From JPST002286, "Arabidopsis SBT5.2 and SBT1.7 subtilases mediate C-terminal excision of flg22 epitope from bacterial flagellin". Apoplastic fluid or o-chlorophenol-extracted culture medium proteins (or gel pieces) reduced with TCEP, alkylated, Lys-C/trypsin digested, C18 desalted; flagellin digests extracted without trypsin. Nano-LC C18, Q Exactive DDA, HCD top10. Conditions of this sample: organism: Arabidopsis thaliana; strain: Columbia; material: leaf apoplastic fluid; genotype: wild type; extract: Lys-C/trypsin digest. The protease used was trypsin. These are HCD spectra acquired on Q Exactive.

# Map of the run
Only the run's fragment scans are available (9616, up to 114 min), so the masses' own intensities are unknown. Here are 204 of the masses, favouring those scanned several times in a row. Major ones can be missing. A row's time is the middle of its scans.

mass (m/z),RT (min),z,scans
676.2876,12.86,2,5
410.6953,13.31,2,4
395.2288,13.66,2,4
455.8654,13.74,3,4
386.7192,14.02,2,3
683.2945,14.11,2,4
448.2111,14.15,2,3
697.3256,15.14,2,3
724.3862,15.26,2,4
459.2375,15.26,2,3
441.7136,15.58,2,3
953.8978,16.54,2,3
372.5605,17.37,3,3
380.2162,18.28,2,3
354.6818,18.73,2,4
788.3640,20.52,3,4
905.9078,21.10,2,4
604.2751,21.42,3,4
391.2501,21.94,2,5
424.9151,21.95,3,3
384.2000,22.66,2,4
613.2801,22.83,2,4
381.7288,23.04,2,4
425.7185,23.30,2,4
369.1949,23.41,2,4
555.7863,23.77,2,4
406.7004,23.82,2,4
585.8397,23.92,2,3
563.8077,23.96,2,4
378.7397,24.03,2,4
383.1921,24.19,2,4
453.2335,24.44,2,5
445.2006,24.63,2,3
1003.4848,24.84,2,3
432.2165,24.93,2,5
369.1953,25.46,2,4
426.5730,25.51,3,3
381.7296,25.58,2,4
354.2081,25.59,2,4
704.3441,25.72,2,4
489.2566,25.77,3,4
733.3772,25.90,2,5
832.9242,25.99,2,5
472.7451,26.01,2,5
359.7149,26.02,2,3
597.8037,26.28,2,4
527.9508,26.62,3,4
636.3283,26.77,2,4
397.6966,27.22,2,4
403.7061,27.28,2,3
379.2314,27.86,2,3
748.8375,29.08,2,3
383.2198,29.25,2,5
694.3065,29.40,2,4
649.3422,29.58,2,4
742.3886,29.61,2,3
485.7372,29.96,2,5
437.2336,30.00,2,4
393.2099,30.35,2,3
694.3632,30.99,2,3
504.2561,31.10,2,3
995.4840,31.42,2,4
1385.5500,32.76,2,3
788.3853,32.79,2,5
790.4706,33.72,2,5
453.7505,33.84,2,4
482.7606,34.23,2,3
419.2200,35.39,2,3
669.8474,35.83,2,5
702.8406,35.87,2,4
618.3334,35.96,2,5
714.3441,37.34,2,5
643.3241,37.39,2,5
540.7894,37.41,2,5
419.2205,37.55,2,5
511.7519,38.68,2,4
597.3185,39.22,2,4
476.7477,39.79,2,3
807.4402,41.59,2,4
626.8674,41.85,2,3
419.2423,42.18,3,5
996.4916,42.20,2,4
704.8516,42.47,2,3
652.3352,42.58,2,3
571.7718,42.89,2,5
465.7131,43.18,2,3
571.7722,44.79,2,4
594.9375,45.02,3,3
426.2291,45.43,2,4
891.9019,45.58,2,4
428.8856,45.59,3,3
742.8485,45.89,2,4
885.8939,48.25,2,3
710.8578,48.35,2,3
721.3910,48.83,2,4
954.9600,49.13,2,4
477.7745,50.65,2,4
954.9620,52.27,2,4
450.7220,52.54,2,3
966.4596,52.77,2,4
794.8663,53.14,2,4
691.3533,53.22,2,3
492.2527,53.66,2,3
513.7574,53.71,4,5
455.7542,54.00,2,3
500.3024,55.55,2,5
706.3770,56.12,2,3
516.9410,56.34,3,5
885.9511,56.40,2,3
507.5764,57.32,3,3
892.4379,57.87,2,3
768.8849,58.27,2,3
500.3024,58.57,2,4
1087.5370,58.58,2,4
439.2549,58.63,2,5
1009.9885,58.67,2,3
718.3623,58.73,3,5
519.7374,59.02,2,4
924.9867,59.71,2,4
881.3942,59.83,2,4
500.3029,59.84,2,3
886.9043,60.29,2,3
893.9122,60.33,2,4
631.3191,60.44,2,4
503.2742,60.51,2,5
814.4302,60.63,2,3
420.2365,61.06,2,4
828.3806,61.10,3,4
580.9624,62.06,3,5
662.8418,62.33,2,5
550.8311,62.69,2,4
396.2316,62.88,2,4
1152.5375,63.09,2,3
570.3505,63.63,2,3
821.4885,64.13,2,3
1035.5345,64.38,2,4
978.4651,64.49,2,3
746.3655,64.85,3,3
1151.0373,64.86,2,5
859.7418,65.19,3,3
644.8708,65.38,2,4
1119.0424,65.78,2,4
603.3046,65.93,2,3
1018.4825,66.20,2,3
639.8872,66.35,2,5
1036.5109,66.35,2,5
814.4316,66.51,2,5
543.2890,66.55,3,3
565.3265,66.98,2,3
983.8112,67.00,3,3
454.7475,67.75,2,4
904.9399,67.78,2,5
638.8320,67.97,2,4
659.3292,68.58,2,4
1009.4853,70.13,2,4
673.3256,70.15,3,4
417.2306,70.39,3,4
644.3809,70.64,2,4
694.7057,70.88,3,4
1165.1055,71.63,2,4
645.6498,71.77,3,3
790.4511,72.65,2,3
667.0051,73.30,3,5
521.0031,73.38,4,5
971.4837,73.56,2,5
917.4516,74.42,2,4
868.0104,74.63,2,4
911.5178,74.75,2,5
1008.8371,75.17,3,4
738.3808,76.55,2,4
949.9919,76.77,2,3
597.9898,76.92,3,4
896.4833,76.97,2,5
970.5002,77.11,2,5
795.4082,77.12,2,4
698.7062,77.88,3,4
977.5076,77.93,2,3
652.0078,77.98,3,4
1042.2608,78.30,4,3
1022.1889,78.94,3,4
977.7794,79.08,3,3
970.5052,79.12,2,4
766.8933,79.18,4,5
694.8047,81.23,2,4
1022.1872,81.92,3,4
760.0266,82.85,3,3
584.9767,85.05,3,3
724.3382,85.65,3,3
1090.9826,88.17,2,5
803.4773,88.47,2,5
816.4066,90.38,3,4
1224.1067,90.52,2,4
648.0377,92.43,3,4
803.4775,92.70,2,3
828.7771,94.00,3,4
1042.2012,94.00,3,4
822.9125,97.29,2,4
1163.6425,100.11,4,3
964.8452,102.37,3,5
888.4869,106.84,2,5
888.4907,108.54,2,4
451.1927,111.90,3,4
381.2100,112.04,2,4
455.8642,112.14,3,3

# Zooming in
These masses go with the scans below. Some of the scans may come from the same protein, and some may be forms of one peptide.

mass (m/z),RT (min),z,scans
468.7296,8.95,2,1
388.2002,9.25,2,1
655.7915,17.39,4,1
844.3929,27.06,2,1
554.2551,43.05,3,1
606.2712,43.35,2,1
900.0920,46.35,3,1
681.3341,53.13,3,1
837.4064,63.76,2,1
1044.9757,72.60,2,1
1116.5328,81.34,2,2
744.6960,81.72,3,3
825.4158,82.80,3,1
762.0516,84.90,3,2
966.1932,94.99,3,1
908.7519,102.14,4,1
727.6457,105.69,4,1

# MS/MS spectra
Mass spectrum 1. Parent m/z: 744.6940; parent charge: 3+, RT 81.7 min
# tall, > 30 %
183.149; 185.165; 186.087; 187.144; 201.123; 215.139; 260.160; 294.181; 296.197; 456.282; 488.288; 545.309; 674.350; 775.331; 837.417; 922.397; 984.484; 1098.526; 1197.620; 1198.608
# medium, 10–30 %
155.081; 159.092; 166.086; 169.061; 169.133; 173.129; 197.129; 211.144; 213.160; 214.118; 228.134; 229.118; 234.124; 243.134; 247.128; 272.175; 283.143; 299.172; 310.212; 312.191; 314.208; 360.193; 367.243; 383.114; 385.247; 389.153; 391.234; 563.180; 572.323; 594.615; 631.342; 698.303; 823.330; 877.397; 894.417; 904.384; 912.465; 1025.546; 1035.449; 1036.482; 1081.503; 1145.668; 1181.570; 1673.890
Peptide candidates:
1) IVTC(cam)GEDFLVNFYEGPPFK (0.99)
Protein: Actin-interacting protein 1-2 (AIP1-2, Q9LV35, Arabidopsis thaliana)
Peak assignments: y2 at 294.181; y5 at 545.309; y4 at 488.288; y9 at 1098.526; y7 at 837.417; y6 at 674.350; a2 at 185.165; b8 at 922.397; internal-VT at 201.123; y8 at 984.484; b7 at 775.331; b3-H2O at 296.197; b2 at 213.160; b3 at 314.208; b8-H2O at 904.384; internal-VT-CO at 173.129; y9-NH3 at 1081.503; internal-VN at 214.118; internal-GP at 155.081; y3 at 391.234

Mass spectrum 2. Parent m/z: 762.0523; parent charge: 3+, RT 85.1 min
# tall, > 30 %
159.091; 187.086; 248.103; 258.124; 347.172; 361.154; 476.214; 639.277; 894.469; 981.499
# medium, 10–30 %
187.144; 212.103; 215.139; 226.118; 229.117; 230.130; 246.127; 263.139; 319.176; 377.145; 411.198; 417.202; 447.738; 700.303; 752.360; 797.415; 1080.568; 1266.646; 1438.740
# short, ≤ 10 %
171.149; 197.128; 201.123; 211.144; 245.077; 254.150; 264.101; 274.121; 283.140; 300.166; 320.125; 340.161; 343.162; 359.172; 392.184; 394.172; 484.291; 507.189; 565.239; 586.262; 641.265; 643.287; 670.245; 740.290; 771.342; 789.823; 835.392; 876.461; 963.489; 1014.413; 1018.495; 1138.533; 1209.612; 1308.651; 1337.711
Peptide candidates:
1) AWFNDLVTAWVSPPSEHTVK (0.90)
Protein: Uncharacterized oxidoreductase At4g09670 (At4g09670, Q9SZ83, Arabidopsis thaliana)
Peak assignments: y8 at 894.469; y9 at 981.499; immonium W at 159.091; b2 at 258.124; y7 at 797.415; a2 at 230.130; y10 at 1080.568; y8^2+ at 447.738; y11 at 1266.646; y13 at 1438.740; internal-FND at 377.145; internal-NDL at 343.162; y4 at 484.291; y9-H2O at 963.489; y8-H2O at 876.461; b9 at 1018.495; internal-TAW at 359.172

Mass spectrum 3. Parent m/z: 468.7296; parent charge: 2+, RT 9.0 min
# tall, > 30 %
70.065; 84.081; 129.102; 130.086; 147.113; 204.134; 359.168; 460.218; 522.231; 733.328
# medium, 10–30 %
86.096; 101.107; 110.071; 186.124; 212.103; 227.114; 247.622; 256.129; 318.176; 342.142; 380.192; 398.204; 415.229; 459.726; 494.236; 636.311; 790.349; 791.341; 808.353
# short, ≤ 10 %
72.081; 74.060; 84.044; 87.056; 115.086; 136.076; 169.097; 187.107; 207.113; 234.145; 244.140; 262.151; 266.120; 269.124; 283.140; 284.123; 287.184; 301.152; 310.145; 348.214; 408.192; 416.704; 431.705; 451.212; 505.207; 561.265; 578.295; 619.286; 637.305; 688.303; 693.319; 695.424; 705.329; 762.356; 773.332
Peptide candidates:
1) SRDYPNGK (0.99)
Protein: GDSL esterase/lipase ESM1 (ESM1, Q9LJG3, Arabidopsis thaliana)
Peak assignments: immonium P at 70.065; immonium K-NH3 at 84.081; b4 at 522.231; y1-H2O at 129.102; y2 at 204.134; b3 at 359.168; prec-NH3^2+ at 460.218; y1 at 147.113; y1-NH3 at 130.086; b6 at 733.328; y4 at 415.229; y4-NH3 at 398.204; b2-NH3 at 227.114; y2-H2O at 186.124; b7 at 790.349; a4 at 494.236; immonium K at 101.107; internal-PN at 212.103; prec-H2O^2+ at 459.726; y3 at 318.176; b3-NH3 at 342.142; b2 at 244.140; a7 at 762.356; y5 at 578.295; a6 at 705.329; immonium Y at 136.076; b5^2+ at 310.145; y3-NH3 at 301.152; y7-NH3^2+ at 416.704; y2-NH3 at 187.107; immonium N at 87.056; b4-NH3 at 505.207; y6 at 693.319; internal-PNG at 269.124; y5-NH3 at 561.265; b5 at 619.286

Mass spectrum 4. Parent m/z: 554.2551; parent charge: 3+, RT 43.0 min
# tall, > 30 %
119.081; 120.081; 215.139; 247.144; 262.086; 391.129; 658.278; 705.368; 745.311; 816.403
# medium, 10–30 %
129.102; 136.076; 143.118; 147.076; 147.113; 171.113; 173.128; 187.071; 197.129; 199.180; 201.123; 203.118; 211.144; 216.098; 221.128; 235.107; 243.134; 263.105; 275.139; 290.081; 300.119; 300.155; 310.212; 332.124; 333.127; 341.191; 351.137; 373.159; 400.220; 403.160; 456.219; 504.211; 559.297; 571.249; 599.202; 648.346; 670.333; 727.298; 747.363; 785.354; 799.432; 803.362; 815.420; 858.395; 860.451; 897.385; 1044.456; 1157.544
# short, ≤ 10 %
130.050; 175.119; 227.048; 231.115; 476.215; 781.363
Peptide candidates:
1) TC(cam)EILGELSSDDGHK (0.99)
Protein: Actin-interacting protein 1-2 (AIP1-2, Q9LV35, Arabidopsis thaliana)
Peak assignments: y7 at 745.311; y6 at 658.278; b3 at 391.129; b2 at 262.086; y10 at 1044.456; y8 at 858.395; y3 at 341.191; b4 at 504.211; b7 at 803.362; internal-LGE at 300.155; y5 at 571.249; y4 at 456.219; y7-H2O at 727.298; y11 at 1157.544; y1-H2O at 129.102; y7^2+ at 373.159; y1 at 147.113; b7-H2O at 785.354; a4 at 476.215

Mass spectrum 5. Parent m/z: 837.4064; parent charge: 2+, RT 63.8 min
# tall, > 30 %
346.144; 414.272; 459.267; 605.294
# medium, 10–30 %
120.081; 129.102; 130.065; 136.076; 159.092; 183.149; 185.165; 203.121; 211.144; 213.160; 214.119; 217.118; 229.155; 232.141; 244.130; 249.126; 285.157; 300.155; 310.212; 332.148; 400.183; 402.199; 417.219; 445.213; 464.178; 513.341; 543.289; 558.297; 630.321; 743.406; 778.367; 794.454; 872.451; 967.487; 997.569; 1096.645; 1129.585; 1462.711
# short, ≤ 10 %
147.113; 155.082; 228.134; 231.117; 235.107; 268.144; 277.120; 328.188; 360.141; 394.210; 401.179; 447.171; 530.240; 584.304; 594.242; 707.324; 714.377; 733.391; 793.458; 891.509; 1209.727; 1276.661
Peptide candidates:
1) KYWNWYHHNIGR (0.75)
2) other (0.25)
Protein: Cytochrome b561 and DOMON domain-containing protein At3g07570 (At3g07570, Q0WRW8, Arabidopsis thaliana), if the peptide is right
Peak assignments: y4 at 459.267; immonium Y at 136.076; y2 at 232.141; immonium W at 159.092; b5 at 778.367; y6 at 733.391

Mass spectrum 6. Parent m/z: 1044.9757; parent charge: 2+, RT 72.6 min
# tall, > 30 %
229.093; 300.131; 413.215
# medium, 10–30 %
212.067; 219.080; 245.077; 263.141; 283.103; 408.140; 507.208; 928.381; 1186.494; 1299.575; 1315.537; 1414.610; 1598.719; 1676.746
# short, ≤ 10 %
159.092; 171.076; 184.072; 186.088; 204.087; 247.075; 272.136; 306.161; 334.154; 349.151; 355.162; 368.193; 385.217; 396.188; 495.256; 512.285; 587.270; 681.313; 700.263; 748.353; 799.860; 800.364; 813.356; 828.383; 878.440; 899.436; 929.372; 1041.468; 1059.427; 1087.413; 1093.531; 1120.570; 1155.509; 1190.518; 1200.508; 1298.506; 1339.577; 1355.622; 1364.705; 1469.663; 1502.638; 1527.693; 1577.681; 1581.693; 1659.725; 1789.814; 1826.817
Peptide candidates:
1) NNAIVC(cam)NIGHFDNEIDML (0.99)
Protein: Adenosylhomocysteinase 1 (SAHH1, O23255, Arabidopsis thaliana) (or a close relative)
Peak assignments: b3 at 300.131; b2 at 229.093; b4 at 413.215; y2 at 263.141; b3-NH3 at 283.103; y14 at 1676.746; b14 at 1598.719; internal-DM-CO at 219.080; b2-NH3 at 212.067; internal-DM at 247.075; y13 at 1577.681; b4-NH3 at 396.188; b5 at 512.285; y10 at 1190.518; b12 at 1355.622; b5-NH3 at 495.256; b14^2+ iso1 at 800.364; a3 at 272.136; a4 at 385.217; b10 at 1093.531; b14^2+ at 799.860; y14-NH3 at 1659.725; b8 at 899.436; b14-NH3 at 1581.693; b13 at 1469.663; y15 at 1789.814; internal-NA at 186.088; b16 at 1826.817

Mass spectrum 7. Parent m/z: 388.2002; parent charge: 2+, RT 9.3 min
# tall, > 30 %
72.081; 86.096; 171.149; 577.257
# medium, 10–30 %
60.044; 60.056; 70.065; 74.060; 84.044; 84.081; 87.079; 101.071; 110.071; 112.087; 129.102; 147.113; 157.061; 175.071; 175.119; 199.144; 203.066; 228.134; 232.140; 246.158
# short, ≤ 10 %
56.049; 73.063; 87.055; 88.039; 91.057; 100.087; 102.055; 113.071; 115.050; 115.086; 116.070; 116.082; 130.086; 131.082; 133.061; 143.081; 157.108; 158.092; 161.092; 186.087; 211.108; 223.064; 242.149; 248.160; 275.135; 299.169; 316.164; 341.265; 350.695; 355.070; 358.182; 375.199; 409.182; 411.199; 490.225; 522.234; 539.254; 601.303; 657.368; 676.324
Peptide candidates:
1) VVSDEAR (0.95)
Protein: Beta-D-xylosidase 1 (BXL1, Q9FGY1, Arabidopsis thaliana)
Peak assignments: immonium V at 72.081; a2 at 171.149; y5 at 577.257; immonium S at 60.044; y1 at 175.119; b2 at 199.144; immonium E-H2O at 84.044; y2 at 246.158; immonium R-NH3 at 112.087; y3 at 375.199; y1-NH3 at 158.092; immonium D at 88.039; y6 at 676.324; immonium E at 102.055; y1-H2O at 157.108; y4 at 490.225

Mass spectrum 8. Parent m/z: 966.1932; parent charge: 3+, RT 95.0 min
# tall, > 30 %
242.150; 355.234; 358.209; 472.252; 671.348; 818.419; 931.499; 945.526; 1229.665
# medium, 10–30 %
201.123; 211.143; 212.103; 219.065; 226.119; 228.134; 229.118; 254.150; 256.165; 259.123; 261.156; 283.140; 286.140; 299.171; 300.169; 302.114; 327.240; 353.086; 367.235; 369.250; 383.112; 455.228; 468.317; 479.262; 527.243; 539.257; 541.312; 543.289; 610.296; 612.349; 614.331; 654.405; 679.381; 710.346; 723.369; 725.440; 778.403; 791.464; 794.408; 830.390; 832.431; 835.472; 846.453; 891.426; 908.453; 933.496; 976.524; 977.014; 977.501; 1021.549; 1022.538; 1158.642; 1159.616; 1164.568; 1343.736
Peptide candidates:
1) VAAIIWAGYPGQAGGAAIANIIFGAANPGGK (0.90)
Protein: Beta-D-xylosidase 1 (BXL1, Q9FGY1, Arabidopsis thaliana)
Peak assignments: y4 at 358.209; y10 at 931.499; y9 at 818.419; y8 at 671.348; b4 at 355.234; b3 at 242.150; y13 at 1229.665; y5 at 472.252; b9 at 945.526; b5 at 468.317; y6 at 543.289; y12 at 1158.642; y22^2+ at 976.524; a4 at 327.240; b7 at 725.440; internal-PGQ at 283.140; b6 at 654.405; y7 at 614.331; internal-IAN at 299.171; internal-AAI at 256.165; internal-AAII at 369.250; y3 at 261.156; internal-NI at 228.134; y5-NH3 at 455.228; internal-IW at 300.169; internal-NP at 212.103

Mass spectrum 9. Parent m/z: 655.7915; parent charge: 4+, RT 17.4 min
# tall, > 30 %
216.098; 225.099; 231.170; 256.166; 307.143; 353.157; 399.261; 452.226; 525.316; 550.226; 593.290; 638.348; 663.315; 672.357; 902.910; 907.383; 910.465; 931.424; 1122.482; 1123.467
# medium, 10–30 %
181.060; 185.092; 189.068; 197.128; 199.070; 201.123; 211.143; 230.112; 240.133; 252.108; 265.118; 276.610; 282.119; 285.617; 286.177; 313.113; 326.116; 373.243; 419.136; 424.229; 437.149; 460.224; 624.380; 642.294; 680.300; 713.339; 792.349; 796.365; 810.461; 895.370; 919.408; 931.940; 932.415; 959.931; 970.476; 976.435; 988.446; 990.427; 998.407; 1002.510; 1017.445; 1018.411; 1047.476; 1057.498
Peptide candidates:
1) QSGGGNSGGGGGGGRPC(cam)YSC(cam)GEVGHLAK (0.90)
Protein: Cold shock domain-containing protein 3 (CSP3, Q94C69, Arabidopsis thaliana)
Peak assignments: b2 at 216.098; y18^2+ at 931.424; y5 at 525.316; y17^2+ at 902.910; y8 at 810.461; y20^2+ at 988.446; y6 at 624.380; y9 at 970.476; y2-NH3 at 201.123; y19^2+ at 959.931; b4-NH3 at 313.113; b2-NH3 at 199.070; y10 at 1057.498

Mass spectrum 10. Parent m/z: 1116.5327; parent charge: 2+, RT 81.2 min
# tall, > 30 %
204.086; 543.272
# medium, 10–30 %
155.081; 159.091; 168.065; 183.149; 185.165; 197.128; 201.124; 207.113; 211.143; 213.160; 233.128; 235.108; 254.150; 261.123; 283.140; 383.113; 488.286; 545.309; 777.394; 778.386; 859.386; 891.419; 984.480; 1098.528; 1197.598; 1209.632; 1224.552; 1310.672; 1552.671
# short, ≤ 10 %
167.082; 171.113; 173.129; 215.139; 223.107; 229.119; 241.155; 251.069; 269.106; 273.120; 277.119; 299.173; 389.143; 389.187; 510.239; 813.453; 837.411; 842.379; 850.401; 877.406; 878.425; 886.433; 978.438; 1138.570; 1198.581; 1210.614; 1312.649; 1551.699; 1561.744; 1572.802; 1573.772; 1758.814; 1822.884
The same neutral mass as scan 1, in a different charge state. Shared peaks include scan 1's b2, y4, y5, y7, y8 and y9.
Peptide candidates:
1) IVTC(cam)GEDFLVNFYEGPPFK (0.99)
Protein: Actin-interacting protein 1-2 (AIP1-2, Q9LV35, Arabidopsis thaliana)
Peak assignments: y9 at 1098.528; a2 at 185.165; y5 at 545.309; y10 at 1197.598; y4 at 488.286; b2 at 213.160; y8 at 984.480; y11 at 1310.672; y13-NH3^2+ at 778.386; y7 at 837.411; y15 at 1758.814; y13 at 1572.802

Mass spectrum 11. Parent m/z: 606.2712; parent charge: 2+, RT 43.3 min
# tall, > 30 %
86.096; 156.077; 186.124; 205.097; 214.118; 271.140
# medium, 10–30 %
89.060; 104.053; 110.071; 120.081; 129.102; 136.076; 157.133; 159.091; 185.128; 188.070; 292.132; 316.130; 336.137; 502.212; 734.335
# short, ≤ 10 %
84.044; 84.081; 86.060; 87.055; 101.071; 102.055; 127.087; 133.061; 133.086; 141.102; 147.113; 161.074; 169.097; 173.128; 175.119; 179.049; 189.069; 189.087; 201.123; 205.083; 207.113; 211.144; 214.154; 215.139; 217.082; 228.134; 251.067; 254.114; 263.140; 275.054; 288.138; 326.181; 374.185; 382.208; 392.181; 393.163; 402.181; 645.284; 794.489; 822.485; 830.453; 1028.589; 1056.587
Peptide candidates: no peptide assigned

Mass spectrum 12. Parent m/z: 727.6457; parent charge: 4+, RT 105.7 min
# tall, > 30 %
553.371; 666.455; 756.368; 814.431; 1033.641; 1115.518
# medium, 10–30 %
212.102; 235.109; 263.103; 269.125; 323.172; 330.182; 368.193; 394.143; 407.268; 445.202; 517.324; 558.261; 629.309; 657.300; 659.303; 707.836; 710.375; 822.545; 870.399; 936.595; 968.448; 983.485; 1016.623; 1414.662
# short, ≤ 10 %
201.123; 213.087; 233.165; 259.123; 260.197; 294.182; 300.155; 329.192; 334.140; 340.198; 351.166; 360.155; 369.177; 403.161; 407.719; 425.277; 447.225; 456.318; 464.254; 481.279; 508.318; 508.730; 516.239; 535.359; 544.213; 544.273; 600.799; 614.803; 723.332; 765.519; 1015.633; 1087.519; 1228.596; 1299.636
Peptide candidates:
1) FSDGHIVPDFIADFISIPNGVLPPVLK (0.99)
Protein: GDSL esterase/lipase ESM1 (ESM1, Q9LJG3, Arabidopsis thaliana)
Peak assignments: y5 at 553.371; b7 at 756.368; y10 at 1033.641; b10 at 1115.518; y6 at 666.455; y10^2+ at 517.324; b6 at 657.300; b9 at 968.448; internal-DF at 263.103; internal-PDFIAD at 659.303; y8 at 822.545; b13 at 1414.662; b2 at 235.109; b10^2+ at 558.261; internal-PNG at 269.125; internal-PN at 212.102; y9 at 936.595; internal-VLPP at 407.268; internal-PNGV at 368.193; b13^2+ at 707.836; y10-NH3 at 1016.623; y4 at 456.318; b11 at 1228.596; b11^2+ at 614.803; internal-PD at 213.087; internal-PDF at 360.155; internal-IS at 201.123; internal-PPV at 294.182; internal-IAD at 300.155; y2 at 260.197; internal-ADF at 334.140; a10 at 1087.519; b5 at 544.213; internal-PDFIA at 544.273; b12 at 1299.636; internal-PNGVL at 481.279; internal-DFIA at 447.225; y7 at 765.519

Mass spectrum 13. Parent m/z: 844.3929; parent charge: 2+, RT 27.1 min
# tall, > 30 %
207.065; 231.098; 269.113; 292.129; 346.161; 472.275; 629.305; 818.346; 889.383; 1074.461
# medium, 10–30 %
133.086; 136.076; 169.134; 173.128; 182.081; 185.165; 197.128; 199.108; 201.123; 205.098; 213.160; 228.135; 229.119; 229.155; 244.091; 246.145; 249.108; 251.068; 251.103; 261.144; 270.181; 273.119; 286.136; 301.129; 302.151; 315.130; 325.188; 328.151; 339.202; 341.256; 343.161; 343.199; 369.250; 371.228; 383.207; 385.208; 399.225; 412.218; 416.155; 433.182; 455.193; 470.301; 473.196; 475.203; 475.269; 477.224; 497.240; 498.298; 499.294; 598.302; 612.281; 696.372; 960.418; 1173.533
Peptide candidates:
1) TVQDAVNAAPEDNGMR (0.90)
Protein: Probable pectinesterase/pectinesterase inhibitor 51 (PME51, Q9LXD9, Arabidopsis thaliana)
Peak assignments: y7 at 818.346; y10 at 1074.461; y8 at 889.383; y4 at 477.224; y9 at 960.418; b2 at 201.123; y11 at 1173.533; b5-H2O at 497.240; a2 at 173.128; internal-VQD at 343.161; internal-QDA at 315.130

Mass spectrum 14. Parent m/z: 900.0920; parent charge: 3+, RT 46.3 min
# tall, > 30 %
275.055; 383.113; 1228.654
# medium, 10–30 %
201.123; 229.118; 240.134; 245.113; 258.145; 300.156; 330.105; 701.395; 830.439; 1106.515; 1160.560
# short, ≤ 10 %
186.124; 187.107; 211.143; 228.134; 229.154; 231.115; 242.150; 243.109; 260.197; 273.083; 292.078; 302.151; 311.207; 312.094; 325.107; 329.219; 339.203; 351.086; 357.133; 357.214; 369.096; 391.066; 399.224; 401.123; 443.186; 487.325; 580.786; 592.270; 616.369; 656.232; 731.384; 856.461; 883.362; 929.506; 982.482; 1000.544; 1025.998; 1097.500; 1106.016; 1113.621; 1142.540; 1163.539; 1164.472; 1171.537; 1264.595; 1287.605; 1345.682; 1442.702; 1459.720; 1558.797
Peptide candidates:
1) VASVMC(cam)SYNQVNGKPTC(cam)ADENLLK (0.99)
Protein: Beta-D-xylosidase 1 (BXL1, Q9FGY1, Arabidopsis thaliana)
Peak assignments: y10 at 1160.560; b3-H2O at 240.134; y19^2+ iso1 at 1106.515; b3 at 258.145; y20^2+ at 1171.537; y19^2+ at 1106.016; b4-H2O at 339.203; y13 at 1459.720; y18^2+ at 1025.998; y12 at 1345.682; y17^2+ at 982.482; y22^2+ at 1264.595; b4 at 357.214; y5 at 616.369; y2 at 260.197; a4 at 329.219; y19-NH3^2+ at 1097.500; y10^2+ at 580.786; y14 at 1558.797; y4 at 487.325; y10-H2O at 1142.540; y13-NH3 at 1442.702

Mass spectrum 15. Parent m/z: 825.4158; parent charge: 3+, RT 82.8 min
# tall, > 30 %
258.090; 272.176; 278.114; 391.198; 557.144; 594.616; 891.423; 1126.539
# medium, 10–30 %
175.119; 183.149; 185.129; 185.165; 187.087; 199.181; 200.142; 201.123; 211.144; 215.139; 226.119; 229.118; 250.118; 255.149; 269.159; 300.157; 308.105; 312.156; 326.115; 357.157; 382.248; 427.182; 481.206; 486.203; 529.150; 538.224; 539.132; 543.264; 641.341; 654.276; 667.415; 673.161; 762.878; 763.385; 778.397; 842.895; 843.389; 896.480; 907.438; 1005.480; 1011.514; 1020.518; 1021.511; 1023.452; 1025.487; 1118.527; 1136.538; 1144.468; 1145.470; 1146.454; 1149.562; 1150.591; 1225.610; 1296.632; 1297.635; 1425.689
Peptide candidates:
1) ALDWGPGGGPDLIVDDGGDATLLIH (0.99)
Protein: Adenosylhomocysteinase 1 (SAHH1, O23255, Arabidopsis thaliana) (or a close relative)
Peak assignments: y11 at 1126.539; b12 at 1136.538; b11 at 1023.452; y12 at 1225.610; y10 at 1011.514; y9 at 896.480; y3 at 382.248; b5 at 543.264; b3 at 300.157; y2 at 269.159; b12-H2O at 1118.527; y6 at 667.415; b2 at 185.129

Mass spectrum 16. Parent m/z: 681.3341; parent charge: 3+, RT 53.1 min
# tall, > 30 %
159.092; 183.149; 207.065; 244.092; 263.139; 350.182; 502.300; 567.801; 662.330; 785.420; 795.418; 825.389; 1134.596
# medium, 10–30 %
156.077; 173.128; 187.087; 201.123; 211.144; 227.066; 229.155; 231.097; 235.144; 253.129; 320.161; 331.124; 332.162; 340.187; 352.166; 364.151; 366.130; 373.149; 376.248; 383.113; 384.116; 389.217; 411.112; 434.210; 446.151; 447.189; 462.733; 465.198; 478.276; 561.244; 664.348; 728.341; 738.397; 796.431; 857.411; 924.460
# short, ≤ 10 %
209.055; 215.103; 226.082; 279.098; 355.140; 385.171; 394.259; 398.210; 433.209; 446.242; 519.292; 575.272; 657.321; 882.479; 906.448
Peptide candidates:
1) DQSDYVSIPIEGPYKPPH (0.99)
Protein: Adenosylhomocysteinase 1 (SAHH1, O23255, Arabidopsis thaliana)
Peak assignments: y3 at 350.182; y10 at 1134.596; y10^2+ at 567.801; b2 at 244.092; y7 at 795.418; y1 at 156.077; y8 at 924.460; b2-NH3 at 227.066; internal-SDY at 366.130; internal-PIE at 340.187; internal-EGPY at 447.189; y6 at 738.397; internal-PYK at 389.217; y2 at 253.129; b3 at 331.124; b4 at 446.151; y8^2+ at 462.733; y4 at 478.276; internal-SDYV at 465.198; y7^2+ at 398.210; b2-H2O at 226.082; internal-GPYK at 446.242; y8-H2O at 906.448; internal-PIEGPY at 657.321

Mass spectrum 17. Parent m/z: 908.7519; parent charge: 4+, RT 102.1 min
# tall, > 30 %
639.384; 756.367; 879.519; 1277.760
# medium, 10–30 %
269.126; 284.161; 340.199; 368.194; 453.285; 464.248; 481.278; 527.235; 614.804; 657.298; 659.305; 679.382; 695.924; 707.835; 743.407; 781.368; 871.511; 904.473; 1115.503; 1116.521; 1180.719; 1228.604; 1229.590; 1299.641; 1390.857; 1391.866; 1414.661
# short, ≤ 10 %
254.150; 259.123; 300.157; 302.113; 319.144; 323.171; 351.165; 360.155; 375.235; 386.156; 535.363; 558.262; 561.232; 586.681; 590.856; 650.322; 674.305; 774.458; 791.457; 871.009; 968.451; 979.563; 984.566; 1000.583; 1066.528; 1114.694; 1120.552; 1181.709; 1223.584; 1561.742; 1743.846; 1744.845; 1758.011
Relative to scan 12, this peptide measures about 724.42 Da heavier. Shared peaks include scan 12's b9, b10, b10^2+, b11, b11^2+, b12, b13 and b13^2+. Moved by the same mass, divided by the ion's charge: scan 12's y4 to 1180.719 (y11 here), y6 to 1390.857 (y13 here), y10^2+ to 879.519 (y17^2+ here).
Peptide candidates:
1) FSDGHIVPDFIADFISIPNGVLPPVLKPGVDISR (0.90)
Protein: GDSL esterase/lipase ESM1 (ESM1, Q9LJG3, Arabidopsis thaliana)
Peak assignments: y12 at 1277.760; y17^2+ at 879.519; y12^2+ at 639.384; b7 at 756.367; y7 at 743.407; internal-PNGV at 368.194; b10 at 1115.503; b13^2+ at 707.835; internal-PDFIAD at 659.305; internal-PNGVL at 481.278; b13 at 1414.661; b11 at 1228.604; y8 at 871.511; y13 iso1 at 1391.866; internal-PNG at 269.126; y11 at 1180.719; y13 at 1390.857; b6 at 657.298; b14^2+ at 781.368; y13^2+ at 695.924; b12 at 1299.641; b11^2+ at 614.804; b9 at 968.451; internal-PPVLK at 535.363; internal-PGV at 254.150; b10^2+ at 558.262; b14 at 1561.742; y3 at 375.235; b16-H2O iso1 at 1744.845; y19^2+ at 979.563; internal-PDF at 360.155; y17^3+ at 586.681; b16-H2O at 1743.846; internal-IAD at 300.157; y17 at 1758.011; b12^2+ at 650.322; y17-NH3^2+ at 871.009; y11^2+ at 590.856

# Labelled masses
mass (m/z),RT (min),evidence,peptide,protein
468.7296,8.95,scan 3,SRDYPNGK,ESM1
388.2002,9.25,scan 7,VVSDEAR,BXL1
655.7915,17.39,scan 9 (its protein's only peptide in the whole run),QSGGGNSGGGGGGGRPC(cam)YSC(cam)GEVGHLAK,CSP3 (rests on one peptide)
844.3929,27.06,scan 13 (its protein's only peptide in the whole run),TVQDAVNAAPEDNGMR,PME51 (rests on one peptide)
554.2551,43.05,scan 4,TC(cam)EILGELSSDDGHK,AIP1-2
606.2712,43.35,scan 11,not assigned,-
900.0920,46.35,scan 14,VASVMC(cam)SYNQVNGKPTC(cam)ADENLLK,BXL1
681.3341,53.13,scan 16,DQSDYVSIPIEGPYKPPH,SAHH1
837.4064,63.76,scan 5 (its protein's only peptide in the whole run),KYWNWYHHNIGR (uncertain),"At3g07570, if the peptide is right (rests on one peptide)"
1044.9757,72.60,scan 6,NNAIVC(cam)NIGHFDNEIDML,SAHH1 (or a close relative)
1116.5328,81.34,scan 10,IVTC(cam)GEDFLVNFYEGPPFK,AIP1-2
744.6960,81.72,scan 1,IVTC(cam)GEDFLVNFYEGPPFK,AIP1-2
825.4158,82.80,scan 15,ALDWGPGGGPDLIVDDGGDATLLIH,SAHH1 (or a close relative)
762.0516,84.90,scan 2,AWFNDLVTAWVSPPSEHTVK,At4g09670
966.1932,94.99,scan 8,VAAIIWAGYPGQAGGAAIANIIFGAANPGGK,BXL1
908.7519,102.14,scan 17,FSDGHIVPDFIADFISIPNGVLPPVLKPGVDISR,ESM1
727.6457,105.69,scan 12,FSDGHIVPDFIADFISIPNGVLPPVLK,ESM1

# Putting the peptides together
- Scans 1, 4 and 10: 2 peptides of Actin-interacting protein 1-2 (AIP1-2, Q9LV35, Arabidopsis thaliana). These scans cover residues 160-178 and 218-232 of its 609 residues.
- Scans 3, 12 and 17: 3 peptides of GDSL esterase/lipase ESM1 (ESM1, Q9LJG3, Arabidopsis thaliana). These scans cover residues 69-110 of its 392 residues.
- Scans 6, 15 and 16: 3 peptides of Adenosylhomocysteinase 1 (SAHH1, O23255, Arabidopsis thaliana). These scans cover residues 124-148, 341-358 and 465-482 of its 485 residues. 2 of the peptides could also come from a close relative.
- Scans 7, 8 and 14: 3 peptides of Beta-D-xylosidase 1 (BXL1, Q9FGY1, Arabidopsis thaliana). These scans cover residues 141-147, 257-280 and 549-579 of its 774 residues.